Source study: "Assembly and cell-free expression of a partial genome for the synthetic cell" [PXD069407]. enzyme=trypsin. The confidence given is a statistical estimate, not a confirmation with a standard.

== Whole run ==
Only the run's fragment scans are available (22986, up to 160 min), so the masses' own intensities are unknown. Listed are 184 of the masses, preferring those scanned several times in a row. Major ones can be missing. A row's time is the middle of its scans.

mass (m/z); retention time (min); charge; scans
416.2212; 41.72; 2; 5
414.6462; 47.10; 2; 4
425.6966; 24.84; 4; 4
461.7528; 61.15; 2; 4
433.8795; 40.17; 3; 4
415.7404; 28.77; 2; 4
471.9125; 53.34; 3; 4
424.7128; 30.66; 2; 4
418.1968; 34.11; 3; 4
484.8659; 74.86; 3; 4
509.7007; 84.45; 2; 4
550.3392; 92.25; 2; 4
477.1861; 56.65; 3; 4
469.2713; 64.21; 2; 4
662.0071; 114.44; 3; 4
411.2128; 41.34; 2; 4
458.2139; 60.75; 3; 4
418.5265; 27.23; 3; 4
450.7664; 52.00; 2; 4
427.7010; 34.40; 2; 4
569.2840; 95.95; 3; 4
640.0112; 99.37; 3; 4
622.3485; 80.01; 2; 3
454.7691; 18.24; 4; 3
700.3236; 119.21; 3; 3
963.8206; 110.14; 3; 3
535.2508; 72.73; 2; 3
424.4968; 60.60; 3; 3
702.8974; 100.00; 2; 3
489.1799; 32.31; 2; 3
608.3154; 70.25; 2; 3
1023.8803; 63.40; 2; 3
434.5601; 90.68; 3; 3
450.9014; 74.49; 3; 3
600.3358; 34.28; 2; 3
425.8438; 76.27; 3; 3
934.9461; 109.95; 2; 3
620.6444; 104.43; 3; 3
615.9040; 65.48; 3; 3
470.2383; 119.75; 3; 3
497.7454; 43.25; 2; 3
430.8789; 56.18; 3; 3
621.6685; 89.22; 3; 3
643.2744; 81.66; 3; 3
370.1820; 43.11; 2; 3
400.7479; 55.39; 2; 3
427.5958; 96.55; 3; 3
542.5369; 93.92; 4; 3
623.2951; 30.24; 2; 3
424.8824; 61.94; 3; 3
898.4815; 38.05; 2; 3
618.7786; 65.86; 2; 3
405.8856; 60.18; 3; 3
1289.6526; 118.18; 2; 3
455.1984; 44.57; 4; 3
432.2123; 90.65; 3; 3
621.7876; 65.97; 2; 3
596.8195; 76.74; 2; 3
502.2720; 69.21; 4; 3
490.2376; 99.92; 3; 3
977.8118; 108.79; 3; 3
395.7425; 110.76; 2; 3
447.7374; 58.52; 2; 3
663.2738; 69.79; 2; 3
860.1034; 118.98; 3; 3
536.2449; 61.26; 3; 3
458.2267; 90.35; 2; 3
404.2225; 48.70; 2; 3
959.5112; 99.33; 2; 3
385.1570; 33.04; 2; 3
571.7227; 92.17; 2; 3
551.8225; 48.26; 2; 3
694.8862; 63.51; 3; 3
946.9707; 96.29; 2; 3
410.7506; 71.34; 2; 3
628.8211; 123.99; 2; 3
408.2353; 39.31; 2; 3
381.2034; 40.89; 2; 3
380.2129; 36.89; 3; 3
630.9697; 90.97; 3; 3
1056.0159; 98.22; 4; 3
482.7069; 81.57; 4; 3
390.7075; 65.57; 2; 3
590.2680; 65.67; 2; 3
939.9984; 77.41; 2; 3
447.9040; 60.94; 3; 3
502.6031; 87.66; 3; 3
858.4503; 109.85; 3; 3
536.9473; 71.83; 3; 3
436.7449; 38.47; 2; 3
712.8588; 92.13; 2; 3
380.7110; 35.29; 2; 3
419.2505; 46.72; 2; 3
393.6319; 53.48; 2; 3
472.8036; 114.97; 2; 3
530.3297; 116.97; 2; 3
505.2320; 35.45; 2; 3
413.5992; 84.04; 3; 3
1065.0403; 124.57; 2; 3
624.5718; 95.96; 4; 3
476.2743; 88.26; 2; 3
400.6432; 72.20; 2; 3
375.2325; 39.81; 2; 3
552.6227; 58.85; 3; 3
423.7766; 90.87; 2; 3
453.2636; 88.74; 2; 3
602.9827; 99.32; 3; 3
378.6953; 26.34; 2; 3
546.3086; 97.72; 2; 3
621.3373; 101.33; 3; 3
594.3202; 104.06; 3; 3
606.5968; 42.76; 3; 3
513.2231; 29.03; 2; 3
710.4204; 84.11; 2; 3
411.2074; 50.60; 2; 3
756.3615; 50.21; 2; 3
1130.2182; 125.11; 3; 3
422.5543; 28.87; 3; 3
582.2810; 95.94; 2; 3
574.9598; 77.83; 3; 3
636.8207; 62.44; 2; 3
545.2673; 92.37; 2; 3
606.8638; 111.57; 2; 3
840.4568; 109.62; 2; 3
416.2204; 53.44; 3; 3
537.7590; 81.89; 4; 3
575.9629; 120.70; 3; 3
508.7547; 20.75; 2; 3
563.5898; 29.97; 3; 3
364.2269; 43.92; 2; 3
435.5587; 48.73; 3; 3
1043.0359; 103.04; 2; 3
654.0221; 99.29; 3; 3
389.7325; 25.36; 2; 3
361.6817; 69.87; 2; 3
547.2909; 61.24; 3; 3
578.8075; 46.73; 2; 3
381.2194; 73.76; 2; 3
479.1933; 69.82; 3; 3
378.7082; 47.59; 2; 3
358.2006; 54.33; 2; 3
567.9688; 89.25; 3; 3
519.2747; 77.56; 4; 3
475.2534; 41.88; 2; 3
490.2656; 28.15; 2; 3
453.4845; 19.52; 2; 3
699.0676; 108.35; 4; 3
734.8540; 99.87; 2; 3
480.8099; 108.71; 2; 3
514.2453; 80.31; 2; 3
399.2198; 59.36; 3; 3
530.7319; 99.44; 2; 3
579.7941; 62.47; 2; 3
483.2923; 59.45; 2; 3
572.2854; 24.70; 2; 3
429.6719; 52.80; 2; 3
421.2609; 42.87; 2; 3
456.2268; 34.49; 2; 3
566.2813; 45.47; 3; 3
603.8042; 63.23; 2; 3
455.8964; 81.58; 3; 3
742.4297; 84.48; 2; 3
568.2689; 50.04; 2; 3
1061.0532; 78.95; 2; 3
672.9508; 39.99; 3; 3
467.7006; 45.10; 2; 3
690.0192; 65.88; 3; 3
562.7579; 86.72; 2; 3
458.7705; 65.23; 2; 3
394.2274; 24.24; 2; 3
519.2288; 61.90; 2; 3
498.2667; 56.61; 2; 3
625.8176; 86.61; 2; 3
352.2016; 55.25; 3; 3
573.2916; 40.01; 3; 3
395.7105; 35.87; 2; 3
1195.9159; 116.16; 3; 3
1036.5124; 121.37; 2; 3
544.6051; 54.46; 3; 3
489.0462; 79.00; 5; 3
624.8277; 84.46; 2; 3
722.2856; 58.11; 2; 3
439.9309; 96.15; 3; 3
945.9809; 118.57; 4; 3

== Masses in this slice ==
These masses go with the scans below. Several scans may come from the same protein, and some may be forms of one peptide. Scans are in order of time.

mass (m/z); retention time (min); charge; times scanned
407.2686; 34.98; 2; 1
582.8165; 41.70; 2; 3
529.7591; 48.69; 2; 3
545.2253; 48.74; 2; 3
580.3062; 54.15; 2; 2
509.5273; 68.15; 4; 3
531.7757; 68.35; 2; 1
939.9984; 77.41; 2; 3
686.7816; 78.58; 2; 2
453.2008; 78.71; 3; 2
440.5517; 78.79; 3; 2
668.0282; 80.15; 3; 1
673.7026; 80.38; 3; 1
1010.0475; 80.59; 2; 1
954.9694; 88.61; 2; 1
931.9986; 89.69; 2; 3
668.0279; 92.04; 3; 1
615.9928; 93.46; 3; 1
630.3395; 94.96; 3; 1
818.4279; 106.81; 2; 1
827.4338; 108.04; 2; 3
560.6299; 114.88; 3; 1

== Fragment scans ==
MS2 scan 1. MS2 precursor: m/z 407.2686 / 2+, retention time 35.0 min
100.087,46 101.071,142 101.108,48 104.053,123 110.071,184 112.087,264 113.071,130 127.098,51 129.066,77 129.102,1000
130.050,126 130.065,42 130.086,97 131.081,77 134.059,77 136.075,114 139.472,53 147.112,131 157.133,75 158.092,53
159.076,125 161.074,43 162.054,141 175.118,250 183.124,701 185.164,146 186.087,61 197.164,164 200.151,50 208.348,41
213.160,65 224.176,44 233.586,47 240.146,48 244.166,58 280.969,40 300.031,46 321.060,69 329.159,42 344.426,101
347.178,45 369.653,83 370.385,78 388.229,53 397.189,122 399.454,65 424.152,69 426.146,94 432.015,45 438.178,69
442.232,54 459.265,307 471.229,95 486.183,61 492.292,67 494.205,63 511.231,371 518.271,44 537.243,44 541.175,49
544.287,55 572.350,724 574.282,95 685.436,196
Interpreted peaks: 101.108 a(1) | 112.087 immonium R-NH3 | 158.092 y(1)-NH3 | 175.118 y(1) | 224.176 b(2)-H2O | 388.229 y(3) | 459.265 y(4) | 572.350 y(5) | 685.436 y(6)
Proposed sequence: KLIAVNR
Chance of being right: 99%

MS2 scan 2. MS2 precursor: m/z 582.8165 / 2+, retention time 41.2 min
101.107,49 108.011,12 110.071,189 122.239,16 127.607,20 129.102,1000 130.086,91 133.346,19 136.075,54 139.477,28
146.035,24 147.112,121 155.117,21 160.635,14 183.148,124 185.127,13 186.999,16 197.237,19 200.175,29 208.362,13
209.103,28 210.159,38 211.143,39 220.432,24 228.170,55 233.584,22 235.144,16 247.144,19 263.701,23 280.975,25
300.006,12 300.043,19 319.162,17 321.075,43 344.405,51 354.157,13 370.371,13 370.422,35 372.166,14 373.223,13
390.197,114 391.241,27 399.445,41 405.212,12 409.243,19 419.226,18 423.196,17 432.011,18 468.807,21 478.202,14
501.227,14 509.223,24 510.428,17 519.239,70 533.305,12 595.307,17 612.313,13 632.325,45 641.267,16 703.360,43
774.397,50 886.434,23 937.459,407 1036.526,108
Interpreted peaks: 101.107 a(1) | 129.102 y(1)-H2O | 130.086 y(1)-NH3 | 136.075 immonium Y | 147.112 y(1) | 200.175 a(2) | 210.159 b(2)-H2O | 211.143 b(2)-NH3 | 228.170 b(2) | 319.162 y(3) | 373.223 b(3)-H2O | 390.197 y(4) | 405.212 internal VYAA | 419.226 internal YAAI | 501.227 y(5)-H2O | 519.239 y(5) | 533.305 b(5) | 632.325 y(6) | 703.360 y(7) | 774.397 y(8) | 937.459 y(9) | 1036.526 y(10)
Proposed sequence: KVYAAIEAGDK
Chance of being right: 99%

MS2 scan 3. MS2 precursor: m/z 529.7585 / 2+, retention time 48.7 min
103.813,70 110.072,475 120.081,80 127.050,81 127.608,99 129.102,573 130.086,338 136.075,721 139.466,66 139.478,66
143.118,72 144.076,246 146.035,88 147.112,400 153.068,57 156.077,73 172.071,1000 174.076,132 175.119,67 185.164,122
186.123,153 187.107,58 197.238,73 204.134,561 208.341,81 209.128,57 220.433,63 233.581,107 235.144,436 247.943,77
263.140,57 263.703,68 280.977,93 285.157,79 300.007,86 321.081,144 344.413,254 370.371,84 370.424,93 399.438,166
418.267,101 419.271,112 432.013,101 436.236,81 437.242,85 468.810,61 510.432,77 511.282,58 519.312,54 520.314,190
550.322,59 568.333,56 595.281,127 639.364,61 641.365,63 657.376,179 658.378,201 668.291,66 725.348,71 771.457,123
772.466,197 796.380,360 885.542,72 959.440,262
Interpreted peaks: 129.102 y(1)-H2O | 130.086 y(1)-NH3 | 136.075 immonium Y | 147.112 y(1) | 235.144 a(2) | 263.140 b(2) | 725.348 y(7) | 796.380 y(8) | 959.440 y(9)
Proposed sequence: VYAAIEAGDK and a sodium ion in place of a proton (+21.982 Da), position not fixed by the fragments
Chance of being right: 40%

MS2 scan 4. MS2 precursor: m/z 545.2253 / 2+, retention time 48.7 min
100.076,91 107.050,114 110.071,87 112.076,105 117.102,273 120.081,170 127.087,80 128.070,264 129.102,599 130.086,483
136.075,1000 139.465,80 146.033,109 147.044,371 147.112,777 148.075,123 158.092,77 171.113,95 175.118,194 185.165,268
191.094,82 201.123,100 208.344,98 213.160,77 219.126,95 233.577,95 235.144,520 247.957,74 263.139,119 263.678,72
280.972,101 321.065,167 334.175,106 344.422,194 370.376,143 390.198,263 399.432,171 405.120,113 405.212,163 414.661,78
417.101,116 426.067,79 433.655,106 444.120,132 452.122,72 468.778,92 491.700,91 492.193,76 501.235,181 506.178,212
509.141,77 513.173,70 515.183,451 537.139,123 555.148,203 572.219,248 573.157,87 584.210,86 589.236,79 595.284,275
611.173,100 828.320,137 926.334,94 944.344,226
Interpreted peaks: 129.102 y(1)-H2O | 130.086 y(1)-NH3 | 136.075 immonium Y | 147.112 y(1) | 235.144 a(2) | 263.139 b(2) | 334.175 b(3) | 390.198 y(4) | 405.212 b(4)
Proposed sequence: VYAAIEAGDK plus an iron(III) ion in place of three protons (+52.911 Da), site not determined
Chance of being right: 90%

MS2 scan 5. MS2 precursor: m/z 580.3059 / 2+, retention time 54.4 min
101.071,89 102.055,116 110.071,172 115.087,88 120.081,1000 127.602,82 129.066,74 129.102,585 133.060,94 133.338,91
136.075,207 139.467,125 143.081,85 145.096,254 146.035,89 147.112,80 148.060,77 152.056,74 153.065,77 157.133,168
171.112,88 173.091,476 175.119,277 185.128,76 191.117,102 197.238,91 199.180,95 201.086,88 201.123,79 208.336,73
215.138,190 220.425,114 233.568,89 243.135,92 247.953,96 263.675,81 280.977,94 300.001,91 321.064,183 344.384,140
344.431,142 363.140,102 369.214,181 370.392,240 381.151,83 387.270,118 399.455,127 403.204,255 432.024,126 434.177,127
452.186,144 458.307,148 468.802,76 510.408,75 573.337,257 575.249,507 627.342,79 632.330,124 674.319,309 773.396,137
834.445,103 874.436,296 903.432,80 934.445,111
Interpreted peaks: 145.096 a(2) | 173.091 b(2) | 175.119 y(1) | 369.214 b(4)-H2O | 403.204 y(4) | 575.249 y(6) | 674.319 y(7) | 773.396 y(8) | 874.436 y(9)
Proposed sequence: TALTVVGDGNGR
Chance of being right: 99%

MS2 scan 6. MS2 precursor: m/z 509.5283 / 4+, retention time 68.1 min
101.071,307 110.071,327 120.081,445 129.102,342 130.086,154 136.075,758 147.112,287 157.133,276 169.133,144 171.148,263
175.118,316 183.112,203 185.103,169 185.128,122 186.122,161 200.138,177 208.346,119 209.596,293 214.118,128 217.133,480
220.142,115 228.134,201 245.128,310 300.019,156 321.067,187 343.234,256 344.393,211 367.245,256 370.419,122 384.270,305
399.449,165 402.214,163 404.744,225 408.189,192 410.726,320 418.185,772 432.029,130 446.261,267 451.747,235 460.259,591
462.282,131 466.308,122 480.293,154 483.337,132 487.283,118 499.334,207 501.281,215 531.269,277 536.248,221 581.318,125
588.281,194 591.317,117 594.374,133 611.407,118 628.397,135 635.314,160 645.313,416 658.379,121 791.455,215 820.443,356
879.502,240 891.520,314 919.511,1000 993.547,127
Interpreted peaks: 101.071 immonium Q | 110.071 immonium H | 129.102 y(1)-H2O | 130.086 y(1)-NH3 | 147.112 y(1) | 209.596 b(3)(2+) | 343.234 y(3) | 418.185 b(3) | 462.282 y(4)-H2O | 480.293 y(4) | 531.269 b(4) | 581.318 b(5)-CH4SO | 591.317 y(5)-NH3 | 645.313 b(5) | 879.502 y(8) | 993.547 y(9)
Proposed sequence: RNM[Oxidation]INVALNNGTLQHPVK
Chance of being right: 90%

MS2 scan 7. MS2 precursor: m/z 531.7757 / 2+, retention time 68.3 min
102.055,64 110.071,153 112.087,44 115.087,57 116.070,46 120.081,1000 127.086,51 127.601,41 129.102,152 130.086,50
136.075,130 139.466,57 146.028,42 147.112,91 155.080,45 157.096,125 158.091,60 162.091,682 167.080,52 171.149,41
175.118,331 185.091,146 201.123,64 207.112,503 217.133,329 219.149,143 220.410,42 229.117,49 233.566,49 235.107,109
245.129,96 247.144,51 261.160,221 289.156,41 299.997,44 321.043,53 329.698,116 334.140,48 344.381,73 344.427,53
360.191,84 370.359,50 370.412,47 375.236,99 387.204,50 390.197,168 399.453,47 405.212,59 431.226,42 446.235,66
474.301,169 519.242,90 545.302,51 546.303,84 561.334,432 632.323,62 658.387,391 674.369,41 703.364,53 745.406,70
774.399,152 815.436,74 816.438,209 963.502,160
Interpreted peaks: 102.055 immonium E | 129.102 y(1)-H2O | 130.086 y(1)-NH3 | 136.075 immonium Y | 147.112 y(1) | 261.160 a(2) | 289.156 b(2) | 360.191 b(3) | 390.197 y(4) | 431.226 b(4) | 519.242 y(5) | 632.323 y(6) | 703.364 y(7) | 774.399 y(8)
Proposed sequence: [Delta:H(2)C(2)]-VYAAIEAGDK
Chance of being right: 40%

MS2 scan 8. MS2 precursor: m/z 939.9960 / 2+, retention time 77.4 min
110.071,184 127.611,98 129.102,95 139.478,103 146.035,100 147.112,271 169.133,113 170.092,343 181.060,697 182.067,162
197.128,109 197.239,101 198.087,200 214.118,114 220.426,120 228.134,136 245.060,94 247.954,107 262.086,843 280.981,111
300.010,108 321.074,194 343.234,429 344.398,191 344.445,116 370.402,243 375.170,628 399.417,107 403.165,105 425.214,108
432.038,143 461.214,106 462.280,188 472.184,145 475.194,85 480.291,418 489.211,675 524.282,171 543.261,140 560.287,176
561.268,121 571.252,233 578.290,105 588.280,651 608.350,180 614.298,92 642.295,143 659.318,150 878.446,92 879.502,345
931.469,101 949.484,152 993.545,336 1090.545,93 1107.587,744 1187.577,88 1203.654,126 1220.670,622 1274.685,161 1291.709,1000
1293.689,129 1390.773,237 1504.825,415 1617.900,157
Against scan 6, this peptide measures about 156.11 Da lighter. Shared peaks include that scan's y(1), y(3), y(4), y(8) and y(9). Moved by the same mass: that scan's b(3) to 262.086 (b(2) here), b(4) to 375.170 (b(3) here), b(5) to 489.211 (b(4) here).
Interpreted peaks: 110.071 immonium H | 129.102 y(1)-H2O | 147.112 y(1) | 169.133 internal PV-CO | 197.128 internal PV | 198.087 b(2)-CH4SO | 214.118 internal NV | 228.134 internal IN | 245.060 b(2)-NH3 | 262.086 b(2) | 343.234 y(3) | 375.170 b(3) | 425.214 b(4)-CH4SO | 461.214 a(4) | 462.280 y(4)-H2O | 472.184 b(4)-NH3 | 480.291 y(4) | 489.211 b(4) | 524.282 b(5)-CH4SO | 560.287 a(5) | 571.252 b(5)-NH3 | 588.280 b(5) | 608.350 y(5) | 642.295 b(6)-NH3 | 659.318 b(6) | 879.502 y(8) | 993.545 y(9) | 1107.587 y(10) | 1203.654 y(11)-NH3 | 1220.670 y(11) | 1274.685 y(12)-NH3 | 1291.709 y(12) | 1390.773 y(13) | 1504.825 y(14) | 1617.900 y(15)
Proposed sequence: NM[Oxidation]INVALNNGTLQHPVK
Chance of being right: 99%

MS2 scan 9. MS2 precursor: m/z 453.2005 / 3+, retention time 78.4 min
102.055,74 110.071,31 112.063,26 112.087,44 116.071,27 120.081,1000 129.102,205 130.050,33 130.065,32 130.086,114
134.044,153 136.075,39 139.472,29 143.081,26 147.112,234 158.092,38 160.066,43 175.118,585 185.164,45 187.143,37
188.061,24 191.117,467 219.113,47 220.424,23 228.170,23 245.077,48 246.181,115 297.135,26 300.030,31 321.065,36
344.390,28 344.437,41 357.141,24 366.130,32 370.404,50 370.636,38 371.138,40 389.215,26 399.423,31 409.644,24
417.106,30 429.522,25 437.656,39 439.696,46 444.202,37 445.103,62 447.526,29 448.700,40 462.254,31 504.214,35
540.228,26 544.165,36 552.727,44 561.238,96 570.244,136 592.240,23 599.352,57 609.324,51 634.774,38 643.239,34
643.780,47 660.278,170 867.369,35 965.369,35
Interpreted peaks: 112.087 immonium R-NH3 | 120.081 immonium F | 158.092 y(1)-NH3 | 175.118 y(1) | 191.117 a(2) | 219.113 b(2) | 389.215 y(3) | 429.522 y(10)(3+) | 447.526 parent-NH3(3+) | 504.214 y(8)-H2O(2+) | 561.238 y(9)-H2O(2+) | 570.244 y(9)(2+) | 599.352 y(5) | 634.774 y(10)-H2O(2+) | 643.780 y(10)(2+)
Proposed sequence: AFNEMQPIVDR + a calcium ion in place of two protons (+37.947 Da) (site open)
Chance of being right: 90%

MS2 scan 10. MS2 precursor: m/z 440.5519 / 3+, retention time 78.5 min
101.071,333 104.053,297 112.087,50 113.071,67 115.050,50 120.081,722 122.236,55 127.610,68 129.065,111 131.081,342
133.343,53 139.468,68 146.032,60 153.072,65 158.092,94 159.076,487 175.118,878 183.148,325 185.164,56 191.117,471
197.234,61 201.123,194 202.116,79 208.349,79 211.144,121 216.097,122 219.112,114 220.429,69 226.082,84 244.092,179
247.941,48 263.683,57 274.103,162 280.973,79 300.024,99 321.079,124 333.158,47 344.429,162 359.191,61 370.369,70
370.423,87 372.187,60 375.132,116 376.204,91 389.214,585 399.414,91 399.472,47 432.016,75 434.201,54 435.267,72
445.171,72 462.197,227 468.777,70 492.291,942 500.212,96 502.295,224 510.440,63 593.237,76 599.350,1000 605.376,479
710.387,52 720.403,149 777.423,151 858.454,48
Against scan 9, this peptide measures about 37.95 Da lighter. Recurring here: scan 9's b(2), y(1), y(3) and y(5).
Interpreted peaks: 101.071 immonium Q | 104.053 immonium M | 112.087 immonium R-NH3 | 120.081 immonium F | 158.092 y(1)-NH3 | 175.118 y(1) | 183.148 internal PI-CO | 191.117 a(2) | 211.144 internal PI | 216.097 internal NE-CO | 219.112 b(2) | 226.082 internal NE-H2O | 244.092 internal NE | 333.158 b(3) | 372.187 y(3)-NH3 | 375.132 internal NEM | 389.214 y(3) | 434.201 a(4) | 445.171 b(4)-NH3 | 462.197 b(4) | 502.295 y(4) | 593.237 b(5) | 599.350 y(5) | 710.387 y(6)-NH3 | 858.454 y(7)
Proposed sequence: AFNEMQPIVDR
Chance of being right: 99%
Further peaks fit a co-eluting peptide: TGDIGLFR [z=2] - 159.076 b(2) | 274.103 b(3) | 435.267 y(3) | 492.291 y(4) | 605.376 y(5) | 720.403 y(6) | 777.423 y(7)

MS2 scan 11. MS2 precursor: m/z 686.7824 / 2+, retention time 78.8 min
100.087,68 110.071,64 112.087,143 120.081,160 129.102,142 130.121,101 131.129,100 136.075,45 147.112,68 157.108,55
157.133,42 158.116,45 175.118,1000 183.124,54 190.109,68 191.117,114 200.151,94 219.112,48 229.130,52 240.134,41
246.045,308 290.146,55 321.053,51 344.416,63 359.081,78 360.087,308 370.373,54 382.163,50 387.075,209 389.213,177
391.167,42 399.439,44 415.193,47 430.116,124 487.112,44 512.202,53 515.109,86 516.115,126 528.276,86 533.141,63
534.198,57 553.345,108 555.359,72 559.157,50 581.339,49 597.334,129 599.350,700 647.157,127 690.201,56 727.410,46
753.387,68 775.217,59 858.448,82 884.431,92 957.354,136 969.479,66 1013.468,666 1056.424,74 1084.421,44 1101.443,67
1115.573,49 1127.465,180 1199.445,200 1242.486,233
Against scan 10, the neutral mass is about 52.92 Da heavier. Recurring here: scan 10's b(2), y(1), y(3), y(5) and y(7). Shifted by that mass: scan 10's b(4) to 515.109.
Interpreted peaks: 112.087 immonium R-NH3 | 120.081 immonium F | 157.108 y(1)-H2O | 175.118 y(1) | 191.117 a(2) | 219.112 b(2) | 290.146 y(2) | 389.213 y(3) | 487.112 a(4) | 515.109 b(4) | 581.339 y(5)-H2O | 599.350 y(5) | 727.410 y(6) | 858.448 y(7)
Proposed sequence: AFNEMQPIVDR with an iron(III) ion in place of three protons (+52.911 Da); the site is not settled
Chance of being right: 90%

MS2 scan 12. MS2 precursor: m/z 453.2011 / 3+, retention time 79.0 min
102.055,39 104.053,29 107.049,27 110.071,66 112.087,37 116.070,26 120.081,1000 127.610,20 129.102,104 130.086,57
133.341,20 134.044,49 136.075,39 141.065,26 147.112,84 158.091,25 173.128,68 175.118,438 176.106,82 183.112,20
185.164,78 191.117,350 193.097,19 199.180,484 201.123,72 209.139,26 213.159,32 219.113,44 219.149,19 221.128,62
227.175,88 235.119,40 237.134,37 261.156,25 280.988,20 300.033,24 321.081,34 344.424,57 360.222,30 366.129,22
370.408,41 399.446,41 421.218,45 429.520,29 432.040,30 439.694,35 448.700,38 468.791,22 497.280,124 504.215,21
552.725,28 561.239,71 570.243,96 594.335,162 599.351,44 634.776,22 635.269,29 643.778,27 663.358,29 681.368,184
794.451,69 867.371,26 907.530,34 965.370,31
The same neutral mass and time as scan 9, whose b(2), y(5), y(9)(2+), y(10)(2+) and y(10)(3+) recur. So this is probably the same peptide, though this scan can't settle it alone.
Interpreted peaks: nothing assigned
Proposed sequence: no reliable match

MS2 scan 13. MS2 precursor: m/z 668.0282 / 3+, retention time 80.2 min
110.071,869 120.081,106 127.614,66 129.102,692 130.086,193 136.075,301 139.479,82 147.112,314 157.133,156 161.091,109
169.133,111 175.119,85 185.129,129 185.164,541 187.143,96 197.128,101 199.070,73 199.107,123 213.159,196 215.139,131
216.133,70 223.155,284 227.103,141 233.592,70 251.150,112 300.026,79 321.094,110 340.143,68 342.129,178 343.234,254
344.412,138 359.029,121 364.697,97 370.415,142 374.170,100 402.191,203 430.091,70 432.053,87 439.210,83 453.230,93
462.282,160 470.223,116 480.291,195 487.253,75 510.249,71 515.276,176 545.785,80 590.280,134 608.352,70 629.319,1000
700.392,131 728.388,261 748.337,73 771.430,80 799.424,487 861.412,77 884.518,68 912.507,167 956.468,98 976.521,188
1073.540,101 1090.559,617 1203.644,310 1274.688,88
Relative to scan 6, the neutral mass is about 33.02 Da lighter. Recurring here: that scan's y(1), y(3) and y(4).
Interpreted peaks: 110.071 immonium H | 129.102 y(1)-H2O | 130.086 y(1)-NH3 | 147.112 y(1) | 157.133 internal AL-CO | 169.133 internal PV-CO | 185.129 internal AL | 187.143 internal TL-CO | 197.128 internal PV | 215.139 internal TL | 343.234 y(3) | 364.697 b(6)(2+) | 402.191 b(3) | 462.282 y(4)-H2O | 480.291 y(4) | 515.276 b(4) | 545.785 y(10)(2+) | 608.352 y(5) | 629.319 b(5) | 700.392 a(6) | 728.388 b(6) | 771.430 a(7) | 799.424 b(7) | 884.518 a(8) | 912.507 b(8) | 976.521 y(9) | 1073.540 y(10)-NH3 | 1090.559 y(10) | 1203.644 y(11) | 1274.688 y(12)
Proposed sequence: RNMINVALNN[Ammonia-loss]GTLQHPVK
Chance of being right: 55%
Other candidates: RNMINVALN[Ammonia-loss]NGTLQHPVK 20%
The peaks do not settle the modification site.

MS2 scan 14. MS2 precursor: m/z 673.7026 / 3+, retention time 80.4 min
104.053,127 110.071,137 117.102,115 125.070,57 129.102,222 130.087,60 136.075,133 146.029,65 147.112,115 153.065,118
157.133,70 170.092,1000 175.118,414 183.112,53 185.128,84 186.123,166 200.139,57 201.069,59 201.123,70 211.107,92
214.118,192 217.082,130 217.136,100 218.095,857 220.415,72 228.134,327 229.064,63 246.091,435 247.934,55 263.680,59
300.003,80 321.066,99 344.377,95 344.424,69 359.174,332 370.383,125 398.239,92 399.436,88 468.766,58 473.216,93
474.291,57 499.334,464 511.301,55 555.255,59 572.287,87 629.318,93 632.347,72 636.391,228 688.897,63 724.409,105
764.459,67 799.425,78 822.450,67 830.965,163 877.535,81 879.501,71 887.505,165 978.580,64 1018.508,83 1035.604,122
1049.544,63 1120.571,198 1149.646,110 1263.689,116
Interpreted peaks: 104.053 immonium M | 110.071 immonium H | 218.095 a(2) | 229.064 b(2)-NH3 | 246.091 b(2) | 359.174 b(3) | 398.239 internal INVA | 473.216 b(4) | 499.334 y(5) | 555.255 b(5)-NH3 | 572.287 b(5) | 632.347 y(12)(2+) | 636.391 y(6) | 688.897 y(13)(2+) | 724.409 y(14)(2+) | 764.459 y(7) | 822.450 y(16)-NH3(2+) | 830.965 y(16)(2+) | 877.535 y(8) | 887.505 y(17)(2+) | 978.580 y(9) | 1035.604 y(10) | 1149.646 y(11) | 1263.689 y(12)
Proposed sequence: NMINVALNNGTLQHPVKGV
Chance of being right: 90%

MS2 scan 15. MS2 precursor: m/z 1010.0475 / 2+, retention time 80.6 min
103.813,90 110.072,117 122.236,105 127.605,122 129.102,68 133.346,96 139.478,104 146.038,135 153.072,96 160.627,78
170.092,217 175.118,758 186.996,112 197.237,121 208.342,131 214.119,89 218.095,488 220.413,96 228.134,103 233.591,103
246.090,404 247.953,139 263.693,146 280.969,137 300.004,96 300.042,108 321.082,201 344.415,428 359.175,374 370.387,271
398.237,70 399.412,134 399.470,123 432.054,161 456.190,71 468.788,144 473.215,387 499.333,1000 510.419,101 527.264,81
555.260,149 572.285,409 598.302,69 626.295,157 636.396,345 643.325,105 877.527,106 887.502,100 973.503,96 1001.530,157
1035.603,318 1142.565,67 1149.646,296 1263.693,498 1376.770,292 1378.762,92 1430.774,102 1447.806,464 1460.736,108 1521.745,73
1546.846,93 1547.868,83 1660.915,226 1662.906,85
The same neutral mass as scan 14, in a different charge state and at about the same time. The peaks in common include that scan's b(4), b(5), y(5), y(8), y(10), y(11), y(12) and y(17)(2+).
Interpreted peaks: 110.072 immonium H | 214.119 internal NV | 218.095 a(2) | 228.134 internal IN | 246.090 b(2) | 359.175 b(3) | 456.190 b(4)-NH3 | 473.215 b(4) | 499.333 y(5) | 555.260 b(5)-NH3 | 572.285 b(5) | 626.295 b(6)-NH3 | 643.325 b(6) | 877.527 y(8) | 887.502 y(17)(2+) | 1001.530 parent-NH3(2+) | 1035.603 y(10) | 1142.565 b(11) | 1149.646 y(11) | 1263.693 y(12) | 1376.770 y(13) | 1430.774 y(14)-NH3 | 1447.806 y(14) | 1546.846 y(15) | 1660.915 y(16)
Proposed sequence: NMINVALNNGTLQHPVKGV
Chance of being right: 99%

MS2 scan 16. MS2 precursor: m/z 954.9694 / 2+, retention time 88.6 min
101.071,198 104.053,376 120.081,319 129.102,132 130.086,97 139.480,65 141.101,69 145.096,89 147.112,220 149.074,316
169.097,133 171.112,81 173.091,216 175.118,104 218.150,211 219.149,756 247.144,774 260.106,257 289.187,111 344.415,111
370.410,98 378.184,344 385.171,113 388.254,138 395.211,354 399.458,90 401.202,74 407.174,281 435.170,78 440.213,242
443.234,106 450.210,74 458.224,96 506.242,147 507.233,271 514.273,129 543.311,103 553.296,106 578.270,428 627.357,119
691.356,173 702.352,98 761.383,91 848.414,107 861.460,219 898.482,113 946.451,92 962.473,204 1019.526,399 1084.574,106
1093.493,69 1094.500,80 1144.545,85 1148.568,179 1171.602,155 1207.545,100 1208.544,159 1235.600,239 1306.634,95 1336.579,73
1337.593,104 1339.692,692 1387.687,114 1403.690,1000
Interpreted peaks: 101.071 immonium Q | 104.053 immonium M | 120.081 immonium F | 141.101 internal PA-CO | 169.097 internal PA | 171.112 internal GI | 175.118 y(1) | 219.149 a(2) | 247.144 b(2) | 260.106 internal MQ | 378.184 b(3) | 385.171 internal PASE | 407.174 internal FMQ | 443.234 y(5)-CH4SO | 450.210 y(4) | 506.242 b(4) | 507.233 y(5) | 514.273 y(6)-CH4SO | 578.270 y(6) | 627.357 y(7)-CH4SO | 691.356 y(7) | 702.352 y(15)(2+) | 861.460 y(9) | 946.451 parent-NH3(2+) | 1019.526 y(11) | 1084.574 y(12)-CH4SO | 1148.568 y(12) | 1171.602 y(13)-CH4SO | 1235.600 y(13) | 1306.634 y(14) | 1339.692 y(15)-CH4SO | 1403.690 y(15)
Proposed sequence: VFMQPASEGTGIIAGGAM[Oxidation]R
Chance of being right: 99%
Further peaks fit a co-eluting peptide: ATIDGLENMNSPEM[Oxidation]VAAK [z=2] - 147.112 y(1) | 173.091 b(2) | 218.150 y(2) | 289.187 y(3) | 388.254 y(4) | 401.202 b(4) | 458.224 b(5) | 761.383 y(7) | 848.414 y(8) | 1093.493 y(10) | 1207.545 y(11) | 1336.579 y(12)

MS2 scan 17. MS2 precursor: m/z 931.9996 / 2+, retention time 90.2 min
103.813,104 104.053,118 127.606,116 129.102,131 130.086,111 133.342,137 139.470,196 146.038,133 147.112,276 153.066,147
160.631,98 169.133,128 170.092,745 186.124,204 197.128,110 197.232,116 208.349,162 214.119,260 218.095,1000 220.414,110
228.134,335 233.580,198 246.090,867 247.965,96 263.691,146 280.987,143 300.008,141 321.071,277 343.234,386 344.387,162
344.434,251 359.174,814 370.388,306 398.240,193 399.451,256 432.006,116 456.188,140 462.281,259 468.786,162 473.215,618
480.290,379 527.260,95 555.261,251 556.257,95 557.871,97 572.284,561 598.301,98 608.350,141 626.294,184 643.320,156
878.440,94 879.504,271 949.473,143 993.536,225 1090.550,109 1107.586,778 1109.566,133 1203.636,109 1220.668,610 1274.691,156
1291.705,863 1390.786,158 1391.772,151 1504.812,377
Compared with scan 8, this peptide measures about 15.99 Da lighter. The peaks in common include that scan's y(5), y(8), y(9), y(10), y(11), y(12), y(13) and y(14). Shifted by that mass: scan 8's b(2) to 246.090, b(3) to 359.174, b(4) to 473.215, b(5) to 572.284, b(6) to 643.320.
Interpreted peaks: 104.053 immonium M | 129.102 y(1)-H2O | 130.086 y(1)-NH3 | 147.112 y(1) | 169.133 internal PV-CO | 186.124 internal NV-CO | 197.128 internal PV | 214.119 internal NV | 218.095 a(2) | 228.134 internal IN | 246.090 b(2) | 343.234 y(3) | 359.174 b(3) | 398.240 internal INVA | 456.188 b(4)-NH3 | 462.281 y(4)-H2O | 473.215 b(4) | 480.290 y(4) | 555.261 b(5)-NH3 | 572.284 b(5) | 608.350 y(5) | 626.294 b(6)-NH3 | 643.320 b(6) | 879.504 y(8) | 993.536 y(9) | 1090.550 y(10)-NH3 | 1107.586 y(10) | 1203.636 y(11)-NH3 | 1220.668 y(11) | 1274.691 y(12)-NH3 | 1291.705 y(12) | 1390.786 y(13) | 1504.812 y(14)
Proposed sequence: NMINVALNNGTLQHPVK
Chance of being right: 99%

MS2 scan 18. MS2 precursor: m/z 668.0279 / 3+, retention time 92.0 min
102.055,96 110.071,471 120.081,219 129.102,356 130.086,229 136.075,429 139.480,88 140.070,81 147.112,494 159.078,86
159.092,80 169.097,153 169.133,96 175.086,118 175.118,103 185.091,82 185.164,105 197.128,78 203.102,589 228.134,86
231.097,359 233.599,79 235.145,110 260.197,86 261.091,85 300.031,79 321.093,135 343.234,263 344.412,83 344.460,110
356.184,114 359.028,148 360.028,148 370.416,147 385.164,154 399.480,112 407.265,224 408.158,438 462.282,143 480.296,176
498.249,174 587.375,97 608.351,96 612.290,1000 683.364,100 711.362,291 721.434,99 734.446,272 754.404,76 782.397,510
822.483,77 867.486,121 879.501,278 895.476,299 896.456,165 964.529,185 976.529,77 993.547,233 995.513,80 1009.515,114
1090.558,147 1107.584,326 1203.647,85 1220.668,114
Against scan 6, this peptide measures about 33.02 Da lighter. Recurring here: that scan's y(1), y(3), y(4), y(8) and y(9). Moved by the same mass: scan 6's b(3) to 385.164, b(4) to 498.249, b(5) to 612.290.
Interpreted peaks: 110.071 immonium H | 129.102 y(1)-H2O | 130.086 y(1)-NH3 | 147.112 y(1) | 159.078 internal GT | 169.133 internal PV-CO | 197.128 internal PV | 228.134 internal IN | 343.234 y(3) | 356.184 b(6)(2+) | 385.164 b(3) | 462.282 y(4)-H2O | 480.296 y(4) | 498.249 b(4) | 608.351 y(5) | 612.290 b(5) | 683.364 a(6) | 711.362 b(6) | 721.434 y(6) | 754.404 a(7) | 782.397 b(7) | 822.483 y(7) | 867.486 a(8) | 879.501 y(8) | 895.476 b(8) | 976.529 y(9)-NH3 | 993.547 y(9) | 1009.515 b(9) | 1090.558 y(10)-NH3 | 1107.584 y(10) | 1203.647 y(11)-NH3 | 1220.668 y(11)
Proposed sequence: RN[Ammonia-loss]MINVALNNGTLQHPVK
Chance of being right: 70%

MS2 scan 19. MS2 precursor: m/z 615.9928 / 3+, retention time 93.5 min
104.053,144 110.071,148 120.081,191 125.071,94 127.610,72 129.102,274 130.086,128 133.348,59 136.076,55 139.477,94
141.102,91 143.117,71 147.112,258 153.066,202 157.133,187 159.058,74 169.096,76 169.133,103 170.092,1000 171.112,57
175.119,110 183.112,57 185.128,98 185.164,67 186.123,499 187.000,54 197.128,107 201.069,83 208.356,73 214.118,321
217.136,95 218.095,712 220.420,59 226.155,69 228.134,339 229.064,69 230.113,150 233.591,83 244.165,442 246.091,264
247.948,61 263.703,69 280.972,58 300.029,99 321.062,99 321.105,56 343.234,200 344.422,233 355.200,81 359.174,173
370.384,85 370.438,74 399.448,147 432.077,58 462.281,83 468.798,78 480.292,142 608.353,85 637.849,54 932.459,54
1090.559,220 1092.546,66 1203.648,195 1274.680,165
Interpreted peaks: 104.053 immonium M | 110.071 immonium H | 129.102 y(1)-H2O | 130.086 y(1)-NH3 | 147.112 y(1) | 218.095 a(2) | 229.064 b(2)-NH3 | 246.091 b(2) | 343.234 y(3) | 359.174 b(3) | 462.281 y(4)-H2O | 480.292 y(4) | 608.353 y(5) | 637.849 y(12)(2+) | 1090.559 y(10) | 1203.648 y(11) | 1274.680 y(12)
Proposed sequence: NMINVALNN[Ammonia-loss]GTLQHPVK
Chance of being right: 35%
Other candidates: NMINVALN[Ammonia-loss]NGTLQHPVK 35%
The peaks do not settle the modification site.

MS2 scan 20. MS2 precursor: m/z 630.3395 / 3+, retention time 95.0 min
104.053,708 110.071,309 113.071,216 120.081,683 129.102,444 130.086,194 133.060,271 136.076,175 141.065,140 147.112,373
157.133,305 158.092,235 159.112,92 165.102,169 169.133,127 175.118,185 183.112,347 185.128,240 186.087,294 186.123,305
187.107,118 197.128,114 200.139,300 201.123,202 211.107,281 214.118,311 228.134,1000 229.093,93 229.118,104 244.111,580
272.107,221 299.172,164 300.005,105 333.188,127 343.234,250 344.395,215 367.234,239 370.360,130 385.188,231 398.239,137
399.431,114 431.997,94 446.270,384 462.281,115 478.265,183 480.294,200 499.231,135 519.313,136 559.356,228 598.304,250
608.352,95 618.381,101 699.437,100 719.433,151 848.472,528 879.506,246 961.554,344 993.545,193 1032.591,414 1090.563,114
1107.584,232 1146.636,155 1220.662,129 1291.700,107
Relative to scan 17, this peptide measures about 26.01 Da heavier. Shared peaks include scan 17's y(3), y(4), y(5), y(8), y(9), y(10), y(11) and y(12). Moved by the same mass: scan 17's b(2) to 272.107, b(3) to 385.188, b(4) to 499.231, b(5) to 598.304.
Interpreted peaks: 104.053 immonium M | 110.071 immonium H | 113.071 a(1) | 129.102 y(1)-H2O | 130.086 y(1)-NH3 | 141.065 b(1) | 147.112 y(1) | 244.111 a(2) | 272.107 b(2) | 299.172 internal ALN | 343.234 y(3) | 385.188 b(3) | 398.239 internal INVA | 462.281 y(4)-H2O | 480.294 y(4) | 499.231 b(4) | 598.304 b(5) | 608.352 y(5) | 879.506 y(8) | 993.545 y(9) | 1090.563 y(10)-NH3 | 1107.584 y(10) | 1220.662 y(11) | 1291.700 y(12)
Proposed sequence: [Delta:H(2)C(2)]-NMINVALNNGTLQHPVK
Chance of being right: 90%

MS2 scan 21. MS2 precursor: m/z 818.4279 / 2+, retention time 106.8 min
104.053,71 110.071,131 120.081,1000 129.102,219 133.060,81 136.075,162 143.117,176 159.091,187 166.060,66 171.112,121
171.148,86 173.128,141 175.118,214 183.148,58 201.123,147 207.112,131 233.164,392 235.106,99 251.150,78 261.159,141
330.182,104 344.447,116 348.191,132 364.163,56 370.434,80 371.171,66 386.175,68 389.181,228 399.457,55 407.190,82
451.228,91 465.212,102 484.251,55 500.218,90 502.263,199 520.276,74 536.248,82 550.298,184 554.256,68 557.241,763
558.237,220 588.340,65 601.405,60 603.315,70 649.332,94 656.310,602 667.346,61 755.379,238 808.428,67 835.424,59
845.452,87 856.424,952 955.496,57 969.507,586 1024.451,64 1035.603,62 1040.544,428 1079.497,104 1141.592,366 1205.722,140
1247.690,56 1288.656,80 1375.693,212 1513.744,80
Interpreted peaks: 120.081 immonium F | 173.128 internal TV-CO | 175.118 y(1) | 201.123 internal TV | 207.112 internal FS-CO | 233.164 a(2) | 235.106 internal FS | 261.159 b(2) | 330.182 b(3)-H2O | 348.191 b(3) | 386.175 y(4)-NH3 | 407.190 internal SFTA | 500.218 y(5) | 557.241 y(6) | 649.332 b(6)-H2O | 656.310 y(7) | 667.346 b(6) | 755.379 y(8) | 856.424 y(9) | 969.507 y(10) | 1040.544 y(11) | 1141.592 y(12) | 1288.656 y(13) | 1375.693 y(14)
Proposed sequence: IFSFTALTVVGD[Dehydrated]GNGR
Chance of being right: 90%

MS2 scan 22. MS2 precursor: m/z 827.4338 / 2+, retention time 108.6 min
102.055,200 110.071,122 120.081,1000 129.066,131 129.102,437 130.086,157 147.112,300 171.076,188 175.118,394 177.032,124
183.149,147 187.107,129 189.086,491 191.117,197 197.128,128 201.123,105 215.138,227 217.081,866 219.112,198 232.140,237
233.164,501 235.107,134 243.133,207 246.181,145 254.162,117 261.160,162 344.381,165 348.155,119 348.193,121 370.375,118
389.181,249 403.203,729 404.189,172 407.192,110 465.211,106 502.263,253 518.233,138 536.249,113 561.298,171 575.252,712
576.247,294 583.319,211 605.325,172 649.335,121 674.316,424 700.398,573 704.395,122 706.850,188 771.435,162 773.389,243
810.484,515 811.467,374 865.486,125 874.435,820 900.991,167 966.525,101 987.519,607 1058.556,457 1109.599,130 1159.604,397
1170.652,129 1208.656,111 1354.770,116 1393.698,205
Against scan 21, the neutral mass is about 18.01 Da heavier. Recurring here: that scan's b(2), b(3) and y(1). Shifted by that mass: scan 21's y(5) to 518.233, y(6) to 575.252, y(7) to 674.316, y(8) to 773.389, y(9) to 874.435.
Interpreted peaks: 120.081 immonium F | 175.118 y(1) | 197.128 internal LT-H2O | 201.123 internal TV | 215.138 internal LT | 232.140 y(2) | 233.164 a(2) | 235.107 internal FS | 261.160 b(2) | 348.193 b(3) | 403.203 y(4) | 407.192 internal SFTA | 518.233 y(5) | 575.252 y(6) | 649.335 b(6)-H2O | 674.316 y(7) | 773.389 y(8) | 874.435 y(9) | 987.519 y(10) | 1058.556 y(11) | 1159.604 y(12) | 1393.698 y(14)
Proposed sequence: IFSFTALTVVGDGNGR
Chance of being right: 99%

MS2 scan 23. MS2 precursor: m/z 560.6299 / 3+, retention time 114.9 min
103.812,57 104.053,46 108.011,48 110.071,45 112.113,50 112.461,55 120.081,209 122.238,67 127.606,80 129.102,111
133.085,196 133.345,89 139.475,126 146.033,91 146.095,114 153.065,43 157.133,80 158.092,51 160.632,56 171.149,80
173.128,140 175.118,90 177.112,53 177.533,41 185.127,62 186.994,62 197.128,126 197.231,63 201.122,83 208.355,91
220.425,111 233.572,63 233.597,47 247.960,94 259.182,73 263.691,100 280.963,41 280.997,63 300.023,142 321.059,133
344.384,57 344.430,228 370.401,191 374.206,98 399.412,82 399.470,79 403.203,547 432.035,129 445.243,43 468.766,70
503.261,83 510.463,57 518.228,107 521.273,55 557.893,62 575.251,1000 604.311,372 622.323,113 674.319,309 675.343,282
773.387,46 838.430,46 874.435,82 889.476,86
Against scan 22, this peptide measures about 26.01 Da heavier. Recurring here: scan 22's y(1), y(4), y(5), y(6), y(7), y(8) and y(9). Moved by the same mass: scan 22's b(3) to 374.206.
Interpreted peaks: 112.113 a(1) | 120.081 immonium F | 157.133 internal AL-CO | 158.092 y(1)-NH3 | 173.128 internal TV-CO | 175.118 y(1) | 185.127 internal AL | 201.122 internal TV | 259.182 a(2) | 374.206 b(3) | 403.203 y(4) | 503.261 b(4)-H2O | 518.228 y(5) | 521.273 b(4) | 575.251 y(6) | 604.311 b(5)-H2O | 622.323 b(5) | 674.319 y(7) | 675.343 b(6)-H2O | 773.387 y(8) | 874.435 y(9) | 889.476 b(8)-H2O
Proposed sequence: [Delta:H(2)C(2)]-IFSFTALTVVGDGNGR
Chance of being right: 90%

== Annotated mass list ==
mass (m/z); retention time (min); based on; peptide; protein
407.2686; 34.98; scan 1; KLIAVNR; rpsE
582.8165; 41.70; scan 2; KVYAAIEAGDK; rpsT
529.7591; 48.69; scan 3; VYAAIEAGDK + a sodium ion in place of a proton (+21.982 Da) (site open) (only a guess); rpsT, if the peptide is right
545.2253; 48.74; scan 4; VYAAIEAGDK, carrying an iron(III) ion in place of three protons (+52.911 Da) at an undetermined site; rpsT
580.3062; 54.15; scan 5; TALTVVGDGNGR; rpsE
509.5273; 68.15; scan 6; RNM[Oxidation]INVALNNGTLQHPVK; rpsE
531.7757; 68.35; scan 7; [Delta:H(2)C(2)]-VYAAIEAGDK (only a guess); rpsT, if the peptide is right
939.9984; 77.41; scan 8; NM[Oxidation]INVALNNGTLQHPVK; rpsE
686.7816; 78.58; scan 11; AFNEMQPIVDR + an iron(III) ion in place of three protons (+52.911 Da) (site open); rpsT
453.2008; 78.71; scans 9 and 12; AFNEMQPIVDR with a calcium ion in place of two protons (+37.947 Da) (unlocalised); rpsT
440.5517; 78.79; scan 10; AFNEMQPIVDR; rpsT
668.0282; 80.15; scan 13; RNMINVALNN[Ammonia-loss]GTLQHPVK (uncertain); rpsE, if the peptide is right
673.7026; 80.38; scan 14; NMINVALNNGTLQHPVKGV; rpsE
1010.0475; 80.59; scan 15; NMINVALNNGTLQHPVKGV; rpsE
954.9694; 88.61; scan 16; VFMQPASEGTGIIAGGAM[Oxidation]R; rpsE
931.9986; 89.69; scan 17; NMINVALNNGTLQHPVK; rpsE
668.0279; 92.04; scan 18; RN[Ammonia-loss]MINVALNNGTLQHPVK (uncertain); rpsE, if the peptide is right
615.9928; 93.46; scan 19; NMINVALNN[Ammonia-loss]GTLQHPVK (only a guess); rpsE, if the peptide is right
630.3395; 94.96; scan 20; [Delta:H(2)C(2)]-NMINVALNNGTLQHPVK; rpsE
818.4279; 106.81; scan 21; IFSFTALTVVGD[Dehydrated]GNGR; rpsE
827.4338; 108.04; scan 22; IFSFTALTVVGDGNGR; rpsE
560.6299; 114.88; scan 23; [Delta:H(2)C(2)]-IFSFTALTVVGDGNGR; rpsE

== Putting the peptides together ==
- Scans 1, 5, 6, 8, 14, 15, 16, 17, 20, 21, 22 and 23: 7 peptides of Small ribosomal subunit protein uS5 (rpsE, P0A7W3, Escherichia coli). These scans cover residues 14-20, 30-45, 69-88 and 94-112 of its 167 residues. Scans 13, 18 and 19 may belong here too.
- Scans 2, 4, 9, 10 and 11: 3 peptides of Small ribosomal subunit protein bS20 (rpsT, P0A7U9, Escherichia coli). These scans cover residues 34-44 and 50-60 of its 87 residues. Scans 3 and 7 may belong here too.